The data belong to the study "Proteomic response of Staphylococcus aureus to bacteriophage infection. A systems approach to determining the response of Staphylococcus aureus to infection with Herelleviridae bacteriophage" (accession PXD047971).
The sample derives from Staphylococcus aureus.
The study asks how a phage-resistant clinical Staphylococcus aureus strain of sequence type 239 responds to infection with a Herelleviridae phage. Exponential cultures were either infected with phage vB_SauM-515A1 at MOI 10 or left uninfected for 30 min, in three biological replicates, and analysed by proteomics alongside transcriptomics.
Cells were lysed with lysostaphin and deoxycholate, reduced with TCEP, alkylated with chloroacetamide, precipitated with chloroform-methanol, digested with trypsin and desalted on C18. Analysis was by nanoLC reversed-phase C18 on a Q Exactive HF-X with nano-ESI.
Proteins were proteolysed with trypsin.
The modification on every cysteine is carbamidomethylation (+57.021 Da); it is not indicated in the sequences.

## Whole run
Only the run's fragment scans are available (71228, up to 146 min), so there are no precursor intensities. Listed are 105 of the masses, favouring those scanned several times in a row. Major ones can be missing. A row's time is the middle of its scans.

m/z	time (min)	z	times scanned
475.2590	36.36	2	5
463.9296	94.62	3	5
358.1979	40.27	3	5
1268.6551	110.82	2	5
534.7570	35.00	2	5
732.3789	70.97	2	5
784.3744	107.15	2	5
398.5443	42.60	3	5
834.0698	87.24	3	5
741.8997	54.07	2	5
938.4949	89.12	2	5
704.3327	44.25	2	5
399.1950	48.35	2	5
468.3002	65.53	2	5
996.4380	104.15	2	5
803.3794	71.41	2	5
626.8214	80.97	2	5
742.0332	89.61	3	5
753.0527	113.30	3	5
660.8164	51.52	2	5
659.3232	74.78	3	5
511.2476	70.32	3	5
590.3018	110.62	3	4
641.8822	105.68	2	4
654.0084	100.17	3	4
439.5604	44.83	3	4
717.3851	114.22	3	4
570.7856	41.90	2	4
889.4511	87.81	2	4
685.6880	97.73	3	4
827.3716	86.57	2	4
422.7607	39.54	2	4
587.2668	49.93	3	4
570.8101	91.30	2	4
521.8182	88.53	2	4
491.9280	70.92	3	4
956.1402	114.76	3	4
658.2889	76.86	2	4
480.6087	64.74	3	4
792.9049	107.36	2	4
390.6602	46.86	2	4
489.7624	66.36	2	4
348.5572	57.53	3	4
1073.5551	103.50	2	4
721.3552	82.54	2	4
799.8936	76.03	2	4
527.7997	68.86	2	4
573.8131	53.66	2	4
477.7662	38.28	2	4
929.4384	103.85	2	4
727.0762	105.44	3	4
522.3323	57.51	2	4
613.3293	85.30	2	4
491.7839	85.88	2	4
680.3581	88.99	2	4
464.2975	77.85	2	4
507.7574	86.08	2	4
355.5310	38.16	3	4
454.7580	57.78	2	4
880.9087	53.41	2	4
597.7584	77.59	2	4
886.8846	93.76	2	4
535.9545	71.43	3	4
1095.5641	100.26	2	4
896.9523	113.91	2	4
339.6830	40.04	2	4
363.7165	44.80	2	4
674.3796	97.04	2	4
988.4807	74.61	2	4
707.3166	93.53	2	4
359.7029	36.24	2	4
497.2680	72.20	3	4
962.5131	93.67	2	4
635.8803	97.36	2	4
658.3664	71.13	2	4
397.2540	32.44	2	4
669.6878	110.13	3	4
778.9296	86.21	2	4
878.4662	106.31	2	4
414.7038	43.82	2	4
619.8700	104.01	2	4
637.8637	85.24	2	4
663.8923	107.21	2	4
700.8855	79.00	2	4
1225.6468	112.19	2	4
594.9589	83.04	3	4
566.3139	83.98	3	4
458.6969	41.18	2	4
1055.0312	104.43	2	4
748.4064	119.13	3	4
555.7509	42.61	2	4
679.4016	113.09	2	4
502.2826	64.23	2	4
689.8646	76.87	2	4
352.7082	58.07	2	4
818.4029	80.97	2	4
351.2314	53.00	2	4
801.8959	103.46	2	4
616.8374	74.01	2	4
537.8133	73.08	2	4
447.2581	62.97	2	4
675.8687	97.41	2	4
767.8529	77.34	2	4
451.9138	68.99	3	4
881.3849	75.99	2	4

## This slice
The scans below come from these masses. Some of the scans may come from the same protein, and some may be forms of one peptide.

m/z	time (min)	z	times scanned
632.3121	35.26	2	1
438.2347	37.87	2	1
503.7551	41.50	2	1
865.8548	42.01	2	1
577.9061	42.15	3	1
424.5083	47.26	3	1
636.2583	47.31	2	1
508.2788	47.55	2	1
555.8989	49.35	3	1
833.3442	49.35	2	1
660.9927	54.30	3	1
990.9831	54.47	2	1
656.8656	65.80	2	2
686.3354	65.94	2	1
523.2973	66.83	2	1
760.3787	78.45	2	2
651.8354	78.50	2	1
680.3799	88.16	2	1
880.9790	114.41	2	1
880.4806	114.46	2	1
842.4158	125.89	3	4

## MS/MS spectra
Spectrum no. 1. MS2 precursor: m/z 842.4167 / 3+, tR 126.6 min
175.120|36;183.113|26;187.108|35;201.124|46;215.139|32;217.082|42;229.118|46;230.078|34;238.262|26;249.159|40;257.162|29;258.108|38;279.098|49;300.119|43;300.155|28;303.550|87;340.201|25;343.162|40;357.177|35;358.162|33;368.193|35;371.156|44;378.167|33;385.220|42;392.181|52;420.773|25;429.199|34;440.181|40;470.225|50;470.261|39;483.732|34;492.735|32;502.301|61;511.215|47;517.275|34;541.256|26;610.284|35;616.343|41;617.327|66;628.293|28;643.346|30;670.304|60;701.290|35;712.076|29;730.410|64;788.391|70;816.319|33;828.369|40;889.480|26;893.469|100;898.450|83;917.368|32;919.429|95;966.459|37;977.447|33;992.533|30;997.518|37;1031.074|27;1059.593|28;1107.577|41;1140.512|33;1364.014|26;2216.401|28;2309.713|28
Top candidate: none found

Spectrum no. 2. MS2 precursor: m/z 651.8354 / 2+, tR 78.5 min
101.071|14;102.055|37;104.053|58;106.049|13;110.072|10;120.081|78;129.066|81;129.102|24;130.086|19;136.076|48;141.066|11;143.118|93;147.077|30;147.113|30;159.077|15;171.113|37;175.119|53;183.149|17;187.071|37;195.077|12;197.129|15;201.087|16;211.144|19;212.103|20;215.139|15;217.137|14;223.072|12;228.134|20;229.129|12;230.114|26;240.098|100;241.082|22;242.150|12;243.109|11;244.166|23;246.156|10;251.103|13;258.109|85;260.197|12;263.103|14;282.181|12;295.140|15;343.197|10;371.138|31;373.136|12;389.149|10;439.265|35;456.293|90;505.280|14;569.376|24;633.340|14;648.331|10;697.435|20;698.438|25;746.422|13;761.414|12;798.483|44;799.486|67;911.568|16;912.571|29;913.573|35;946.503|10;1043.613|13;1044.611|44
Top candidate: GLGEAEIQNMIK
Confidence in the match: high
Not ruled out: none
From: 33 kDa chaperonin (hslO, P64400)
Peaks accounted for:
- 147.113: y1+
- 260.197: y2+
- 505.280: y4+
- 633.340: y5+
- 746.422: y6+
- 946.503: y8+
- 171.113: b2+
- 228.134: b3+
- 129.102: y1-H2O+
- 130.086: y1-NH3+
- 143.118: a2+
- 101.071: immonium Q
- 102.055: immonium E
- 104.053: immonium M
Likely co-fragmented peptide: EQMLTQIPLAR (2+), giving y1+ 175.119, y2+ 246.156, b2+ 258.109, b3+ 389.149, y4+ 456.293, y5+ 569.376, y6+ 697.435, y7+ 798.483, y8+ 911.568

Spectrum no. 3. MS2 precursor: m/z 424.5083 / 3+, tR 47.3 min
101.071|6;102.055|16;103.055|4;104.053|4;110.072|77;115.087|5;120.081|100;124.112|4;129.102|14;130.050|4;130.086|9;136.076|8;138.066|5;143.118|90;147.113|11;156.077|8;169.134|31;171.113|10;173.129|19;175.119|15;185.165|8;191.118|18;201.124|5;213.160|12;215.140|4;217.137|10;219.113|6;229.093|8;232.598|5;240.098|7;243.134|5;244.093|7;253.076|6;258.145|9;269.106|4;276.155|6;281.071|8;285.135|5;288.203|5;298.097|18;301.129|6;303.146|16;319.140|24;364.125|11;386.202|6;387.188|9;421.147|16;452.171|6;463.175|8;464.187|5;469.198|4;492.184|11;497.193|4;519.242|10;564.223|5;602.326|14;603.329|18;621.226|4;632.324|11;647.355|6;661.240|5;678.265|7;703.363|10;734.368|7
Top candidate: EDHGAEAVCHF
Confidence in the match: low
Not ruled out: none
From: 33 kDa chaperonin (hslO, P64400), if the peptide is right
Peaks accounted for:
- 303.146: y2+
- 463.175: y3+
- 285.135: y2-H2O+
- 364.125: b3-H2O+
- 421.147: b4-H2O+
- 492.184: b5-H2O+
- 621.226: b6-H2O+
- 102.055: a1+
- 110.072: immonium H
- 120.081: immonium F

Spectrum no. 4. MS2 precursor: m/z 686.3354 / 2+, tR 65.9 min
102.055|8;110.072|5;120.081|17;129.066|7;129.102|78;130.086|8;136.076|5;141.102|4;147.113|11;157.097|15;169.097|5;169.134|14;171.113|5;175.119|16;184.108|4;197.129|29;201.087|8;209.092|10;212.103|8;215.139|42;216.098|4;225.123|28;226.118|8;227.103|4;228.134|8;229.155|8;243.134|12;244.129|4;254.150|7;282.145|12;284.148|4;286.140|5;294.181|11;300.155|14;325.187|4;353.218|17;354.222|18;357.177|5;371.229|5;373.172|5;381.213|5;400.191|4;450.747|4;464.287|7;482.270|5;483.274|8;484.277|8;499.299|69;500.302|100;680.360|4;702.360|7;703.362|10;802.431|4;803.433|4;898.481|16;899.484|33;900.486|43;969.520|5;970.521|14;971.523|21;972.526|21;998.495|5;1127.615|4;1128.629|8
Top candidate: DKEGNFSEGLFK selected as M+1
Confidence in the match: high
Not ruled out: none
From: FMN-binding glutamate synthase family protein (GQX37_11550, A0A850G0I0)
Peaks accounted for:
- 147.113: y1+
- 294.181: y2+
- 464.287: y4+
- 680.360: y6+
- 998.495: y9+
- 244.129: b2+
- 373.172: b3+
- 129.102: y1-H2O+
- 130.086: y1-NH3+
- 226.118: b2-H2O+
- 227.103: b2-NH3+
- 102.055: immonium E
- 120.081: immonium F

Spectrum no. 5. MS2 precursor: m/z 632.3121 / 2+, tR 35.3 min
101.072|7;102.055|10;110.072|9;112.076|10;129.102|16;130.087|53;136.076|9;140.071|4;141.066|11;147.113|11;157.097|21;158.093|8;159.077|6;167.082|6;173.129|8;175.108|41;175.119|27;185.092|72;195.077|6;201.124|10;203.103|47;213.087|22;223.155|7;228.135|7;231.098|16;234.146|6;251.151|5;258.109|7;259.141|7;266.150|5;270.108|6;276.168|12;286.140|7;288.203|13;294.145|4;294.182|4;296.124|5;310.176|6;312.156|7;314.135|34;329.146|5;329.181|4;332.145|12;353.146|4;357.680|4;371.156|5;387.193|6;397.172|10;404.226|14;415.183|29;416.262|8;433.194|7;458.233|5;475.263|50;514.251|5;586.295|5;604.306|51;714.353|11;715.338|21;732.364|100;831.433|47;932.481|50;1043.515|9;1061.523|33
Top candidate: TTETVQEAQTR
Confidence in the match: very high
Not ruled out: none
From: 33 kDa chaperonin (hslO, P64400)
Peaks accounted for:
- 175.119: y1+
- 276.168: y2+
- 404.226: y3+
- 475.263: y4+
- 604.306: y5+
- 732.364: y6+
- 831.433: y7+
- 932.481: y8+
- 1061.523: y9+
- 203.103: b2+
- 332.145: b3+
- 433.194: b4+
- 158.093: y1-NH3+
- 259.141: y2-NH3+
- 458.233: y4-NH3+
- 586.295: y5-H2O+
- 294.145: y5-NH3++
- 714.353: y6-H2O+
- 715.338: y6-NH3+
- 357.680: y6-H2O++
- 1043.515: y9-H2O+
- 185.092: b2-H2O+
- 314.135: b3-H2O+
- 415.183: b4-H2O+
- 514.251: b5-H2O+
- 175.108: a2+
- 173.129: TV-CO internal
- 201.124: TV internal
- 213.087: TE-H2O internal
- 228.135: VQ internal
- 231.098: TE internal
- 258.109: QE internal
- 329.146: QEA internal
- 329.181: TVQ internal
- 101.072: immonium Q
- 102.055: immonium E

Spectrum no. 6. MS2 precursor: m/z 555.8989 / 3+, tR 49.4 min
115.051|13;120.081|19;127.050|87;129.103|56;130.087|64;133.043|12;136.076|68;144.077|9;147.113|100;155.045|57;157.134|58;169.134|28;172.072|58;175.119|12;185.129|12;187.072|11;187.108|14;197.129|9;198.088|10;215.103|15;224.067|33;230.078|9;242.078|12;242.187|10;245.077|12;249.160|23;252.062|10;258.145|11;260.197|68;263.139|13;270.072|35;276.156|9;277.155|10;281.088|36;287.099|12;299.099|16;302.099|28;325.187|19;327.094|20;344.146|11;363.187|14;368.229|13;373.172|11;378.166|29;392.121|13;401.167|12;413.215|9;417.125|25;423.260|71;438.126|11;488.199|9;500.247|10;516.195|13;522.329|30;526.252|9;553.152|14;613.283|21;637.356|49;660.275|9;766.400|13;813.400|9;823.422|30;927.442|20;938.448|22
Top candidate: MPVQFECNCSHEK
Confidence in the match: high
Not ruled out: none
From: 33 kDa chaperonin (hslO, P64400)
Peaks accounted for:
- 147.113: y1+
- 276.156: y2+
- 413.215: y3+
- 500.247: y4+
- 660.275: y5+
- 129.103: y1-H2O+
- 130.087: y1-NH3+
- 258.145: y2-H2O+
- 120.081: immonium F
- 133.043: immonium C(cam)
Likely co-fragmented peptide: GNDGEDVYLK (2+), giving b2+ 172.072, y2+ 260.197, b3+ 287.099, y3+ 423.260, y4+ 522.329, y5+ 637.356, y6+ 766.400, y7+ 823.422, y8+ 938.448

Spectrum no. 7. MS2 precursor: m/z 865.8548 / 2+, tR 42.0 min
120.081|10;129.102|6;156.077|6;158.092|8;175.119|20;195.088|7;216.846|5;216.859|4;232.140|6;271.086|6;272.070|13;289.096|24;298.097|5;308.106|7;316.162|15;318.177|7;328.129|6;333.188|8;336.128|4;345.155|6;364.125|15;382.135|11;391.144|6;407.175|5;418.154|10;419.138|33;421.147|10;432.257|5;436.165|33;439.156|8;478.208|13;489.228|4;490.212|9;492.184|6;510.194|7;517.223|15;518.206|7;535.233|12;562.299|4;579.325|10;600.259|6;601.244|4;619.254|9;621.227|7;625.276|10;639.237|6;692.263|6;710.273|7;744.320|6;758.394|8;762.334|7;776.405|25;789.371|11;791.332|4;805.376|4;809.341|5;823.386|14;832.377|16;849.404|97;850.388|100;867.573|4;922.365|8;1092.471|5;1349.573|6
Top candidate: EDHGAEAVCHFCGNK
Confidence in the match: very high
Not ruled out: none
From: 33 kDa chaperonin (hslO, P64400)
Peaks accounted for:
- 318.177: y3+
- 478.208: y4+
- 625.276: y5+
- 762.334: y6+
- 922.365: y7+
- 1092.471: y9+
- 1349.573: y12+
- 382.135: b3+
- 439.156: b4+
- 510.194: b5+
- 639.237: b6+
- 710.273: b7+
- 809.341: b8+
- 129.102: y1-H2O+
- 364.125: b3-H2O+
- 421.147: b4-H2O+
- 492.184: b5-H2O+
- 621.227: b6-H2O+
- 692.263: b7-H2O+
- 791.332: b8-H2O+
- 120.081: immonium F

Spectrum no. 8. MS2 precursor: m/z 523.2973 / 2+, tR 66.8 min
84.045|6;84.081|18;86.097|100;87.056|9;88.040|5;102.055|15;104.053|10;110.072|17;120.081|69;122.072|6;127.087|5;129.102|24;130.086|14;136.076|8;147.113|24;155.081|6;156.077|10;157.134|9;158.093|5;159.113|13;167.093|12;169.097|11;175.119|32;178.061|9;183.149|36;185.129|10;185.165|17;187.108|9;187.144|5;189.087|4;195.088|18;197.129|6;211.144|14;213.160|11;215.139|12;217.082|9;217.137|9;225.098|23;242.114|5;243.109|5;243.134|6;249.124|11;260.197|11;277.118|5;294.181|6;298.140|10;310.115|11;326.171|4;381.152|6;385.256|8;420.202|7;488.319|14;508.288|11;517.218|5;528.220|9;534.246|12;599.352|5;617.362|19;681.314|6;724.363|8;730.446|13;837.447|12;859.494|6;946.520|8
Top candidate: VSEIETLVR
Confidence in the match: very high
Not ruled out: none
From: FMN-binding glutamate synthase family protein (GQX37_11550, A0A850G0I0)
Peaks accounted for:
- 175.119: y1+
- 488.319: y4+
- 617.362: y5+
- 730.446: y6+
- 859.494: y7+
- 946.520: y8+
- 187.108: b2+
- 158.093: y1-NH3+
- 599.352: y5-H2O+
- 169.097: b2-H2O+
- 298.140: b3-H2O+
- 159.113: a2+
- 84.045: immonium E-H2O
- 86.097: immonium L/I
- 102.055: immonium E

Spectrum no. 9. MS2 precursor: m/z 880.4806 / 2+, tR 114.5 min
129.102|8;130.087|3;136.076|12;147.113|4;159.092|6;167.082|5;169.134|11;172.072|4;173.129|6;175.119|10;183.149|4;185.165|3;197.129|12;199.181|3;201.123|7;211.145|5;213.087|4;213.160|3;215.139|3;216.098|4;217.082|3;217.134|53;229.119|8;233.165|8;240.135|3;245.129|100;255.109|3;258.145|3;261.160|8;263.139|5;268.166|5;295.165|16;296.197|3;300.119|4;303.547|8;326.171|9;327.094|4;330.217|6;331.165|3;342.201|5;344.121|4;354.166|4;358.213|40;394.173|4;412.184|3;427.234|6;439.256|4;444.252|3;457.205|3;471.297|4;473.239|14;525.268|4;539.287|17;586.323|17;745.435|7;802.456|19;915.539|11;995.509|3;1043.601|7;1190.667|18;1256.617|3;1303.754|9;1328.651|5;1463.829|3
Top candidate: GNGDIIFQIGPGLFGVR
Confidence in the match: very high
Not ruled out: none
From: FMN-binding glutamate synthase family protein (GQX37_11550, A0A850G0I0)
Peaks accounted for:
- 175.119: y1+
- 745.435: y7+
- 802.456: y8+
- 915.539: y9+
- 1043.601: y10+
- 1190.667: y11+
- 1303.754: y12+
- 172.072: b2+
- 344.121: b4+
- 457.205: b5+
- 327.094: b4-NH3+

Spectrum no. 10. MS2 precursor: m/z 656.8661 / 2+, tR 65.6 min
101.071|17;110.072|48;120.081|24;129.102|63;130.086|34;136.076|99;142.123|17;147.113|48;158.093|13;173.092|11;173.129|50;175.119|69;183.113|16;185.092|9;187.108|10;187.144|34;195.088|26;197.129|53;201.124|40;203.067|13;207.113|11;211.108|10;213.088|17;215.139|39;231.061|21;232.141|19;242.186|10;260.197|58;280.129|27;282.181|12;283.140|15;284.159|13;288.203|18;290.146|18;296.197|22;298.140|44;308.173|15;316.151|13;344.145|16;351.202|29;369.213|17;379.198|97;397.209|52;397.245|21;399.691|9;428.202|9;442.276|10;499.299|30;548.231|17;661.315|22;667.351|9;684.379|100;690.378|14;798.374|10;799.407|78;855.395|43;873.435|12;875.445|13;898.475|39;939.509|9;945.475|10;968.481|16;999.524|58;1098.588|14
Top candidate: LTVTVDGQGPIGR
Confidence in the match: very high
Not ruled out: none
From: 33 kDa chaperonin (hslO, P64400)
Peaks accounted for:
- 175.119: y1+
- 232.141: y2+
- 442.276: y4+
- 499.299: y5+
- 684.379: y7+
- 799.407: y8+
- 898.475: y9+
- 999.524: y10+
- 1098.588: y11+
- 215.139: b2+
- 158.093: y1-NH3+
- 667.351: y7-NH3+
- 197.129: b2-H2O+
- 296.197: b3-H2O+
- 397.245: b4-H2O+
- 187.144: a2+
- 283.140: QGP internal
- 298.140: TVD-H2O internal
- 316.151: TVD internal
- 101.071: immonium Q

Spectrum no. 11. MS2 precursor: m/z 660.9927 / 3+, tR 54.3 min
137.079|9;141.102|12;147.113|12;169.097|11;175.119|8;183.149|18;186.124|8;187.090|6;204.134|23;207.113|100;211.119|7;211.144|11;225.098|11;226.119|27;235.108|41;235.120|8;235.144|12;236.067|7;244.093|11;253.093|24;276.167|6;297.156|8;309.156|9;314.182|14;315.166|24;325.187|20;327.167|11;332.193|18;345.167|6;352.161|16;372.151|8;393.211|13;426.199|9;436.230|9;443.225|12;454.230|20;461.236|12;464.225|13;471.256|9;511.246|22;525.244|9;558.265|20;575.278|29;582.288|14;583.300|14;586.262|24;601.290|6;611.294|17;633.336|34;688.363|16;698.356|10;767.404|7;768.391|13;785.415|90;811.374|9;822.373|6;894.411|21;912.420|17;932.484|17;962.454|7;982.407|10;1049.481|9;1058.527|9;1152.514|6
Top candidate: AYVDHPQTHFPLNEQGK
Confidence in the match: very high
Not ruled out: none
From: 33 kDa chaperonin (hslO, P64400)
Peaks accounted for:
- 147.113: y1+
- 204.134: y2+
- 332.193: y3+
- 461.236: y4+
- 575.278: y5+
- 688.363: y6+
- 785.415: y7+
- 393.211: y7++
- 932.484: y8+
- 698.356: y12++
- 235.108: b2+
- 586.262: b5+
- 811.374: b7+
- 912.420: b8+
- 1049.481: b9+
- 525.244: b9++
- 186.124: y2-H2O+
- 314.182: y3-H2O+
- 315.166: y3-NH3+
- 443.225: y4-H2O+
- 767.404: y7-H2O+
- 768.391: y7-NH3+
- 894.411: b8-H2O+
- 207.113: a2+
- 558.265: a5+
- 183.149: PL-CO internal
- 211.144: PL internal
- 225.098: DH-CO internal
- 226.119: PQ internal
- 235.120: HP internal
- 244.093: NE internal
- 253.093: DH internal
- 309.156: PQT-H2O internal
- 325.187: PLN internal
- 327.167: PQT internal
- 352.161: VDH internal
- 372.151: NEQ internal
- 454.230: PLNE internal
- 464.225: HPQT internal
- 582.288: PLNEQ internal
- 611.294: PQTHF internal

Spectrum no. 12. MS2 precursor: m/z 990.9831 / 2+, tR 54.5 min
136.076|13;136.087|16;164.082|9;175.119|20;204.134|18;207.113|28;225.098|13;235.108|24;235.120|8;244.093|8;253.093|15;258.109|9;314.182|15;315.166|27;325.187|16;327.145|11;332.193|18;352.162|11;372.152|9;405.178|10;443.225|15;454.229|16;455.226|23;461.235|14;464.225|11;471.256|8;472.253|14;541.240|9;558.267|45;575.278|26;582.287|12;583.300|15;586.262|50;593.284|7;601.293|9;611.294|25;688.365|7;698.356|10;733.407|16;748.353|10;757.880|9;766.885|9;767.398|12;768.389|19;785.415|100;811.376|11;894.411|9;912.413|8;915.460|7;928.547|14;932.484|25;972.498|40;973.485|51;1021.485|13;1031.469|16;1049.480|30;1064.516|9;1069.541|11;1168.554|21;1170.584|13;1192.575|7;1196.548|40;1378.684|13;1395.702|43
Same neutral mass as scan 11, at another charge and at about the same time. The peaks in common include that scan's y2+, y3+, y4+, y5+, y6+, y7+, y8+ and y12++.
Top candidate: AYVDHPQTHFPLNEQGK
Confidence in the match: very high
Not ruled out: none
From: 33 kDa chaperonin (hslO, P64400)
Peaks accounted for:
- 204.134: y2+
- 332.193: y3+
- 461.235: y4+
- 575.278: y5+
- 688.365: y6+
- 785.415: y7+
- 932.484: y8+
- 1069.541: y9+
- 1170.584: y10+
- 1395.702: y12+
- 698.356: y12++
- 766.885: y13++
- 235.108: b2+
- 586.262: b5+
- 811.376: b7+
- 912.413: b8+
- 1049.480: b9+
- 1196.548: b10+
- 314.182: y3-H2O+
- 315.166: y3-NH3+
- 443.225: y4-H2O+
- 767.398: y7-H2O+
- 768.389: y7-NH3+
- 915.460: y8-NH3+
- 1378.684: y12-NH3+
- 757.880: y13-H2O++
- 894.411: b8-H2O+
- 1031.469: b9-H2O+
- 207.113: a2+
- 558.267: a5+
- 1021.485: a9+
- 1168.554: a10+
- 225.098: DH-CO internal
- 235.120: HP internal
- 244.093: NE internal
- 253.093: DH internal
- 258.109: EQ internal
- 325.187: PLN internal
- 352.162: VDH internal
- 372.152: NEQ internal
- 454.229: PLNE internal
- 464.225: HPQT internal
- 472.253: FPLN internal
- 582.287: PLNEQ internal
- 611.294: PQTHF internal
- 136.076: immonium Y

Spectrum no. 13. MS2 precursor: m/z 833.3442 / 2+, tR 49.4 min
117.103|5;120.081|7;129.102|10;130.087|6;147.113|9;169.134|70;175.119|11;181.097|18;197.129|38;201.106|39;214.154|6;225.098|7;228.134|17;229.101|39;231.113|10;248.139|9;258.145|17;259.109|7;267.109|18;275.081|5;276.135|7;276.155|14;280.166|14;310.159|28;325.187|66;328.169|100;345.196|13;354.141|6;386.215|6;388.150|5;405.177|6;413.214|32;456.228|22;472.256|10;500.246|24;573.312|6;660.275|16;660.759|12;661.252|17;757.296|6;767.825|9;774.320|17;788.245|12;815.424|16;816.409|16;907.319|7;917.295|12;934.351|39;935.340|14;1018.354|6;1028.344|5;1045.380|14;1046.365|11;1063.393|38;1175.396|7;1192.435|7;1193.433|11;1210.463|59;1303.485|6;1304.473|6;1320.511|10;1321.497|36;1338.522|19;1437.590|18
The same neutral mass as scan 6, at another charge and at about the same time. Recurring here: scan 6's y1+, y2+, y3+, y4+ and y5+.
Top candidate: MPVQFECNCSHEK
Confidence in the match: very high
Not ruled out: none
From: 33 kDa chaperonin (hslO, P64400)
Peaks accounted for:
- 147.113: y1+
- 276.155: y2+
- 413.214: y3+
- 500.246: y4+
- 660.275: y5+
- 774.320: y6+
- 934.351: y7+
- 1063.393: y8+
- 1210.463: y9+
- 1338.522: y10+
- 1437.590: y11+
- 767.825: y12++
- 229.101: b2+
- 328.169: b3+
- 456.228: b4+
- 129.102: y1-H2O+
- 130.087: y1-NH3+
- 258.145: y2-H2O+
- 757.296: y6-NH3+
- 1045.380: y8-H2O+
- 1046.365: y8-NH3+
- 1193.433: y9-NH3+
- 1320.511: y10-H2O+
- 1321.497: y10-NH3+
- 660.759: y10-H2O++
- 661.252: y10-NH3++
- 310.159: b3-H2O+
- 201.106: a2+
- 169.134: PV-CO internal
- 197.129: PV internal
- 225.098: SH internal
- 228.134: VQ internal
- 248.139: QF-CO internal
- 267.109: HE internal
- 275.081: CN internal
- 276.135: QF internal
- 325.187: PVQ internal
- 354.141: SHE internal
- 405.177: QFE internal
- 472.256: PVQF internal
- 120.081: immonium F

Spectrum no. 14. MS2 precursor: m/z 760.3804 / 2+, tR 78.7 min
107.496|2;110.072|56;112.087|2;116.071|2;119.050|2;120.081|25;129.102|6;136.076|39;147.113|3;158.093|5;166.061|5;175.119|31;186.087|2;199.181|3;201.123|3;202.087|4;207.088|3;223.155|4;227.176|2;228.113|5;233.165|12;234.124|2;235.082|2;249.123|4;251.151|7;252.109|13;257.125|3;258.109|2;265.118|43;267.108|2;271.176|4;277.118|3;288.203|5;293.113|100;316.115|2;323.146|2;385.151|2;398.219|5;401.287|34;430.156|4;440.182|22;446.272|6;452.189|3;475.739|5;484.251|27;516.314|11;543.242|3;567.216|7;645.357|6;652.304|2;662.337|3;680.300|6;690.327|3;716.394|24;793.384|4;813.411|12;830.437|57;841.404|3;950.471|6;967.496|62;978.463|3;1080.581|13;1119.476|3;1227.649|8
Top candidate: YEFIHNAEDLIR
Confidence in the match: very high
Not ruled out: none
From: FMN-binding glutamate synthase family protein (GQX37_11550, A0A850G0I0)
Peaks accounted for:
- 175.119: y1+
- 288.203: y2+
- 401.287: y3+
- 516.314: y4+
- 645.357: y5+
- 716.394: y6+
- 830.437: y7+
- 967.496: y8+
- 484.251: y8++
- 1080.581: y9+
- 1227.649: y10+
- 293.113: b2+
- 440.182: b3+
- 690.327: b5+
- 1119.476: b9+
- 158.093: y1-NH3+
- 271.176: y2-NH3+
- 813.411: y7-NH3+
- 950.471: y8-NH3+
- 475.739: y8-NH3++
- 265.118: a2+
- 186.087: NA internal
- 199.181: LI-CO internal
- 223.155: IH-CO internal
- 227.176: LI internal
- 249.123: EF-CO internal
- 251.151: IH internal
- 252.109: HN internal
- 277.118: EF internal
- 316.115: AED internal
- 323.146: HNA internal
- 398.219: FIH internal
- 430.156: NAED internal
- 452.189: HNAE internal
- 110.072: immonium H
- 112.087: immonium R-NH3
- 120.081: immonium F
- 136.076: immonium Y

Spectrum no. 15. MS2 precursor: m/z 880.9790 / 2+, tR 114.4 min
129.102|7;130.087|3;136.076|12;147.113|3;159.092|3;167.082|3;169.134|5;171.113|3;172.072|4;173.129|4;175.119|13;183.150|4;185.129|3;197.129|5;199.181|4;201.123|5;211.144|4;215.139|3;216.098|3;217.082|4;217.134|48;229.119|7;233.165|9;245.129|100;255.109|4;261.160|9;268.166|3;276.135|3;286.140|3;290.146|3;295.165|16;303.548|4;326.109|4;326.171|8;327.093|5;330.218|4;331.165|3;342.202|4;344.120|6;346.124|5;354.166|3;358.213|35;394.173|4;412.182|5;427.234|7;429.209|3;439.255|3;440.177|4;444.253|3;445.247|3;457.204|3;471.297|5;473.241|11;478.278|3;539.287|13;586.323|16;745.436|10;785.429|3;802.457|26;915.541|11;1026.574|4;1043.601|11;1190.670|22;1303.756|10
Top candidate: GNGDIIFQIGPGLFGVR selected as M+1
Confidence in the match: very high
Not ruled out: none
From: FMN-binding glutamate synthase family protein (GQX37_11550, A0A850G0I0)
Peaks accounted for:
- 175.119: y1+
- 478.278: y4+
- 745.436: y7+
- 802.457: y8+
- 915.541: y9+
- 1043.601: y10+
- 1190.670: y11+
- 1303.756: y12+
- 172.072: b2+
- 344.120: b4+
- 457.204: b5+
- 785.429: y8-NH3+
- 1026.574: y10-NH3+
- 326.109: b4-H2O+
- 327.093: b4-NH3+
- 440.177: b5-NH3+
- 429.209: a5+
- 268.166: IGP internal
- 286.140: GDI internal
- 342.202: DII internal

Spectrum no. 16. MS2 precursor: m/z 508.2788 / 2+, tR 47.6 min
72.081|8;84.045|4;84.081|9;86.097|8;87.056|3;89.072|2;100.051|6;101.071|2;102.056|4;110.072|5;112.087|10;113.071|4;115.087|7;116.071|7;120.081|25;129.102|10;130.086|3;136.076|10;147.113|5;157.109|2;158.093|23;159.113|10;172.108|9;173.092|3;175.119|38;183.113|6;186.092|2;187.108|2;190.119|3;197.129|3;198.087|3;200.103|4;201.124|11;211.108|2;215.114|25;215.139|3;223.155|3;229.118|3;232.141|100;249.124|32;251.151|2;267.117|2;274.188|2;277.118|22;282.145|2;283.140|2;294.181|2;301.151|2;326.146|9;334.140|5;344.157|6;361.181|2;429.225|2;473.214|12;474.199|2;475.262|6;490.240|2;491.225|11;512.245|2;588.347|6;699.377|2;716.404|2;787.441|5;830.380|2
Top candidate: EVAQLSNVR
Confidence in the match: very high
Not ruled out: none
From: FMN-binding glutamate synthase family protein (GQX37_11550, A0A850G0I0)
Peaks accounted for:
- 175.119: y1+
- 274.188: y2+
- 475.262: y4+
- 588.347: y5+
- 716.404: y6+
- 787.441: y7+
- 229.118: b2+
- 157.109: y1-H2O+
- 158.093: y1-NH3+
- 699.377: y6-NH3+
- 211.108: b2-H2O+
- 282.145: b3-H2O+
- 102.056: a1+
- 201.124: a2+
- 283.140: SNV-H2O internal
- 301.151: SNV internal
- 72.081: immonium V
- 84.045: immonium E-H2O
- 86.097: immonium L/I
- 87.056: immonium N
- 101.071: immonium Q
- 112.087: immonium R-NH3

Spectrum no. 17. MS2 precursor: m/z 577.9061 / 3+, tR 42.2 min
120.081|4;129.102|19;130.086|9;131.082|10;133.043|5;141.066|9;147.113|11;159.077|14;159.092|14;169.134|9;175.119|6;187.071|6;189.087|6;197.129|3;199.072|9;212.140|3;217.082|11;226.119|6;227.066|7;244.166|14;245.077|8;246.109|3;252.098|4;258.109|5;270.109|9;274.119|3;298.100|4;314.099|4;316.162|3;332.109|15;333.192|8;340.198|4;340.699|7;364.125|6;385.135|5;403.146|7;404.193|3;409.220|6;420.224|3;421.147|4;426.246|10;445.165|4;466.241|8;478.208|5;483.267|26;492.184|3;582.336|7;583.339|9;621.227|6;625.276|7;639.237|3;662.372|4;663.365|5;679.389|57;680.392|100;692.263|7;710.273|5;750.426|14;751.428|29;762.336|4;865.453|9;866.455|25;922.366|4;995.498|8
Top candidate: EDHGAEAVCHFCGNK selected as M+1
Confidence in the match: very high
Not ruled out: none
From: 33 kDa chaperonin (hslO, P64400)
Peaks accounted for:
- 147.113: y1+
- 131.082: y2++
- 478.208: y4+
- 625.276: y5+
- 762.336: y6+
- 922.366: y7+
- 245.077: b2+
- 639.237: b6+
- 710.273: b7+
- 129.102: y1-H2O+
- 130.086: y1-NH3+
- 227.066: b2-H2O+
- 364.125: b3-H2O+
- 421.147: b4-H2O+
- 492.184: b5-H2O+
- 621.227: b6-H2O+
- 692.263: b7-H2O+
- 217.082: a2+
- 120.081: immonium F
- 133.043: immonium C(cam)

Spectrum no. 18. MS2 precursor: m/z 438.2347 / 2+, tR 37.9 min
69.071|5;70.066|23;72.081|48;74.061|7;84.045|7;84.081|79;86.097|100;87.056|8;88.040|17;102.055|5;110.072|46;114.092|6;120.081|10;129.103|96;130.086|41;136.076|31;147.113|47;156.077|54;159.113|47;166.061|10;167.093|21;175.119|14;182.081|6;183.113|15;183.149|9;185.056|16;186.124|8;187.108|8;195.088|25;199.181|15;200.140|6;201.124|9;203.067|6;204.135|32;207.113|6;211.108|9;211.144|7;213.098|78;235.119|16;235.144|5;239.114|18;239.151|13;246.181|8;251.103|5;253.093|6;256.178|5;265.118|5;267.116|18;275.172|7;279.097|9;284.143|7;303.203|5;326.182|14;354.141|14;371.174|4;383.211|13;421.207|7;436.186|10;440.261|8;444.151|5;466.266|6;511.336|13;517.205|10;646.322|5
Top candidate: THDYIVK
Confidence in the match: very high
Not ruled out: none
From: 33 kDa chaperonin (hslO, P64400)
Peaks accounted for:
- 147.113: y1+
- 246.181: y2+
- 239.114: b2+
- 354.141: b3+
- 517.205: b4+
- 129.103: y1-H2O+
- 130.086: y1-NH3+
- 74.061: a1+
- 72.081: immonium V
- 84.081: immonium K-NH3
- 86.097: immonium L/I
- 88.040: immonium D
- 110.072: immonium H
- 136.076: immonium Y

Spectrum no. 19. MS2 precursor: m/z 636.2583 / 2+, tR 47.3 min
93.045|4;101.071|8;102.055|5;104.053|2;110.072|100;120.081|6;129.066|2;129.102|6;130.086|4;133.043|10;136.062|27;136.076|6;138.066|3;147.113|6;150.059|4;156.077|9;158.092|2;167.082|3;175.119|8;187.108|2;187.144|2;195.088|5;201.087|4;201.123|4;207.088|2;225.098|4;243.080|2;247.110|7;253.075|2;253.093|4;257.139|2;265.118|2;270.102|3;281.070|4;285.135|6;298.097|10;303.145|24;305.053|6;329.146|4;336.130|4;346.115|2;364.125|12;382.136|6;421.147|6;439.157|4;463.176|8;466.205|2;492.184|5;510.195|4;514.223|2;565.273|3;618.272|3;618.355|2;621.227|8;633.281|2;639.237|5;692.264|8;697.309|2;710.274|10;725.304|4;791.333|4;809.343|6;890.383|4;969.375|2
Relative to scan 7, the neutral mass is about 459.19 Da lighter. Shared peaks include that scan's b3+, b4+, b5+, b6+, b7+ and b8+. Shifted by that mass: scan 7's y6+ to 303.145 (y2+ here), y7+ to 463.176 (y3+ here), y9+ to 633.281 (y5+ here), y12+ to 890.383 (y8+ here).
Top candidate: EDHGAEAVCHF
Confidence in the match: very high
Not ruled out: none
From: 33 kDa chaperonin (hslO, P64400)
Peaks accounted for:
- 303.145: y2+
- 463.176: y3+
- 633.281: y5+
- 890.383: y8+
- 514.223: y9++
- 382.136: b3+
- 439.157: b4+
- 510.195: b5+
- 639.237: b6+
- 710.274: b7+
- 809.343: b8+
- 969.375: b9+
- 285.135: y2-H2O+
- 364.125: b3-H2O+
- 421.147: b4-H2O+
- 492.184: b5-H2O+
- 621.227: b6-H2O+
- 692.264: b7-H2O+
- 791.333: b8-H2O+
- 102.055: a1+
- 101.071: GA-CO internal
- 129.066: GA internal
- 195.088: HG internal
- 201.087: AE internal
- 225.098: DH-CO internal
- 253.093: DH internal
- 270.102: CH-CO internal
- 298.097: CH internal
- 329.146: GAEA internal
- 110.072: immonium H
- 120.081: immonium F
- 133.043: immonium C(cam)

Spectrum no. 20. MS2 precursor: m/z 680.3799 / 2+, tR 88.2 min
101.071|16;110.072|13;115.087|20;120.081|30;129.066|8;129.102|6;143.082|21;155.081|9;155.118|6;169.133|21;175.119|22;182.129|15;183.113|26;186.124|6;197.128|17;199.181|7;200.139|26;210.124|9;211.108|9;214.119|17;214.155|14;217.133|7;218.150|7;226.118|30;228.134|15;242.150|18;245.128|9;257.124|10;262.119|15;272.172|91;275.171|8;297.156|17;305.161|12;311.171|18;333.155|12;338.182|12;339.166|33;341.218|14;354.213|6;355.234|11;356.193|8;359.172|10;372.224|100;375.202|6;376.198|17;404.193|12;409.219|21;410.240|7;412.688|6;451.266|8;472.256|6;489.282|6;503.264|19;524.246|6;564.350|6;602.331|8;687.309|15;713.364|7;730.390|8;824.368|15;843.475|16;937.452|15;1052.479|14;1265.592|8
Top candidate: AAGGFIIQVMPGAK
Confidence in the match: high
Not ruled out: none
From: 33 kDa chaperonin (hslO, P64400)
Peaks accounted for:
- 218.150: y2+
- 275.171: y3+
- 372.224: y4+
- 503.264: y5+
- 602.331: y6+
- 730.390: y7+
- 843.475: y8+
- 143.082: b2+
- 257.124: b4+
- 404.193: b5+
- 129.102: y1-H2O+
- 200.139: y2-H2O+
- 354.213: y4-H2O+
- 713.364: y7-NH3+
- 115.087: a2+
- 376.198: a5+
- 226.118: PGA internal
- 262.119: GGF internal
- 333.155: AGGF internal
- 341.218: IQV internal
- 355.234: IIQ internal
- 359.172: QVM internal
- 375.202: GGFI internal
- 472.256: IQVM internal
- 101.071: immonium Q
- 120.081: immonium F

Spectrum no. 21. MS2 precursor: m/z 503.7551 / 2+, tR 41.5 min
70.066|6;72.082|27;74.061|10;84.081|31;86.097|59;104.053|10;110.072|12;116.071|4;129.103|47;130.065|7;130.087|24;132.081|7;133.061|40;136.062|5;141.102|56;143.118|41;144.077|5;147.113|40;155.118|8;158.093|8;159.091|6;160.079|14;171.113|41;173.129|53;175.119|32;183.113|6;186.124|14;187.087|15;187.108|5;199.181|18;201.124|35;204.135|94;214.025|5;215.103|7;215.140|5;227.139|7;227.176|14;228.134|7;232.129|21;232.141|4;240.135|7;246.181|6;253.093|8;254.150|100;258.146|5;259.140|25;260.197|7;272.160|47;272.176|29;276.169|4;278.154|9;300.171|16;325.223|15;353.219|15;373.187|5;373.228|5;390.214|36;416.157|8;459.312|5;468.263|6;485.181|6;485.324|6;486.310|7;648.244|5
Relative to scan 18, the neutral mass is about 131.04 Da heavier. Shared peaks include that scan's y1+ and y2+. Moved by the same mass: scan 18's b3+ to 485.181 (b4+ here), b4+ to 648.244 (b5+ here).
Top candidate: MTHDYIVK
Confidence in the match: low
Not ruled out: none
From: 33 kDa chaperonin (hslO, P64400), if the peptide is right
Peaks accounted for:
- 147.113: y1+
- 246.181: y2+
- 485.181: b4+
- 648.244: b5+
- 129.103: y1-H2O+
- 130.087: y1-NH3+
- 72.082: immonium V
- 74.061: immonium T
- 84.081: immonium K-NH3
- 86.097: immonium L/I
- 104.053: immonium M
- 110.072: immonium H

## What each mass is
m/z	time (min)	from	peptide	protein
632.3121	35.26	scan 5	TTETVQEAQTR	hslO
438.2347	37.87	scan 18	THDYIVK	hslO
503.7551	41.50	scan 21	MTHDYIVK (uncertain)	hslO, if the peptide is right
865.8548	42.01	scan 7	EDHGAEAVCHFCGNK	hslO
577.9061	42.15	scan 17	EDHGAEAVCHFCGNK selected as M+1	hslO
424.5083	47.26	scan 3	EDHGAEAVCHF (uncertain)	hslO, if the peptide is right
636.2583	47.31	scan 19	EDHGAEAVCHF	hslO
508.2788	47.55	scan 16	EVAQLSNVR	FMN-binding glutamate synthase family protein (A0A850G0I0)
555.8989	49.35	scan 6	MPVQFECNCSHEK	hslO
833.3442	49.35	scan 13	MPVQFECNCSHEK	hslO
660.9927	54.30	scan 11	AYVDHPQTHFPLNEQGK	hslO
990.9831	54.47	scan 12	AYVDHPQTHFPLNEQGK	hslO
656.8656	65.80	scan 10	LTVTVDGQGPIGR	hslO
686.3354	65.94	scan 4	DKEGNFSEGLFK selected as M+1	FMN-binding glutamate synthase family protein (A0A850G0I0)
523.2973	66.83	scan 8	VSEIETLVR	FMN-binding glutamate synthase family protein (A0A850G0I0)
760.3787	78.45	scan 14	YEFIHNAEDLIR	FMN-binding glutamate synthase family protein (A0A850G0I0)
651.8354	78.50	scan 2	GLGEAEIQNMIK	hslO
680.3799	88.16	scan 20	AAGGFIIQVMPGAK	hslO
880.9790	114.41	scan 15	GNGDIIFQIGPGLFGVR selected as M+1	FMN-binding glutamate synthase family protein (A0A850G0I0)
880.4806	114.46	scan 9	GNGDIIFQIGPGLFGVR	FMN-binding glutamate synthase family protein (A0A850G0I0)
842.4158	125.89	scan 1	not assigned	-

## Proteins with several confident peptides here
- Scans 2, 5, 6, 7, 10, 11, 12, 13, 17, 18, 19 and 20: 9 peptides of 33 kDa chaperonin (hslO, P64400). These scans cover residues 2-8, 23-33, 64-76, 89-105, 173-186, 232-244 and 251-277 of its 293 residues. Scans 3 and 21 may belong here too.
- Scans 4, 8, 9, 14, 15 and 16: 5 peptides of FMN-binding glutamate synthase family protein (GQX37_11550, A0A850G0I0). These scans cover residues 223-260, 304-315 and 337-345 of its 528 residues.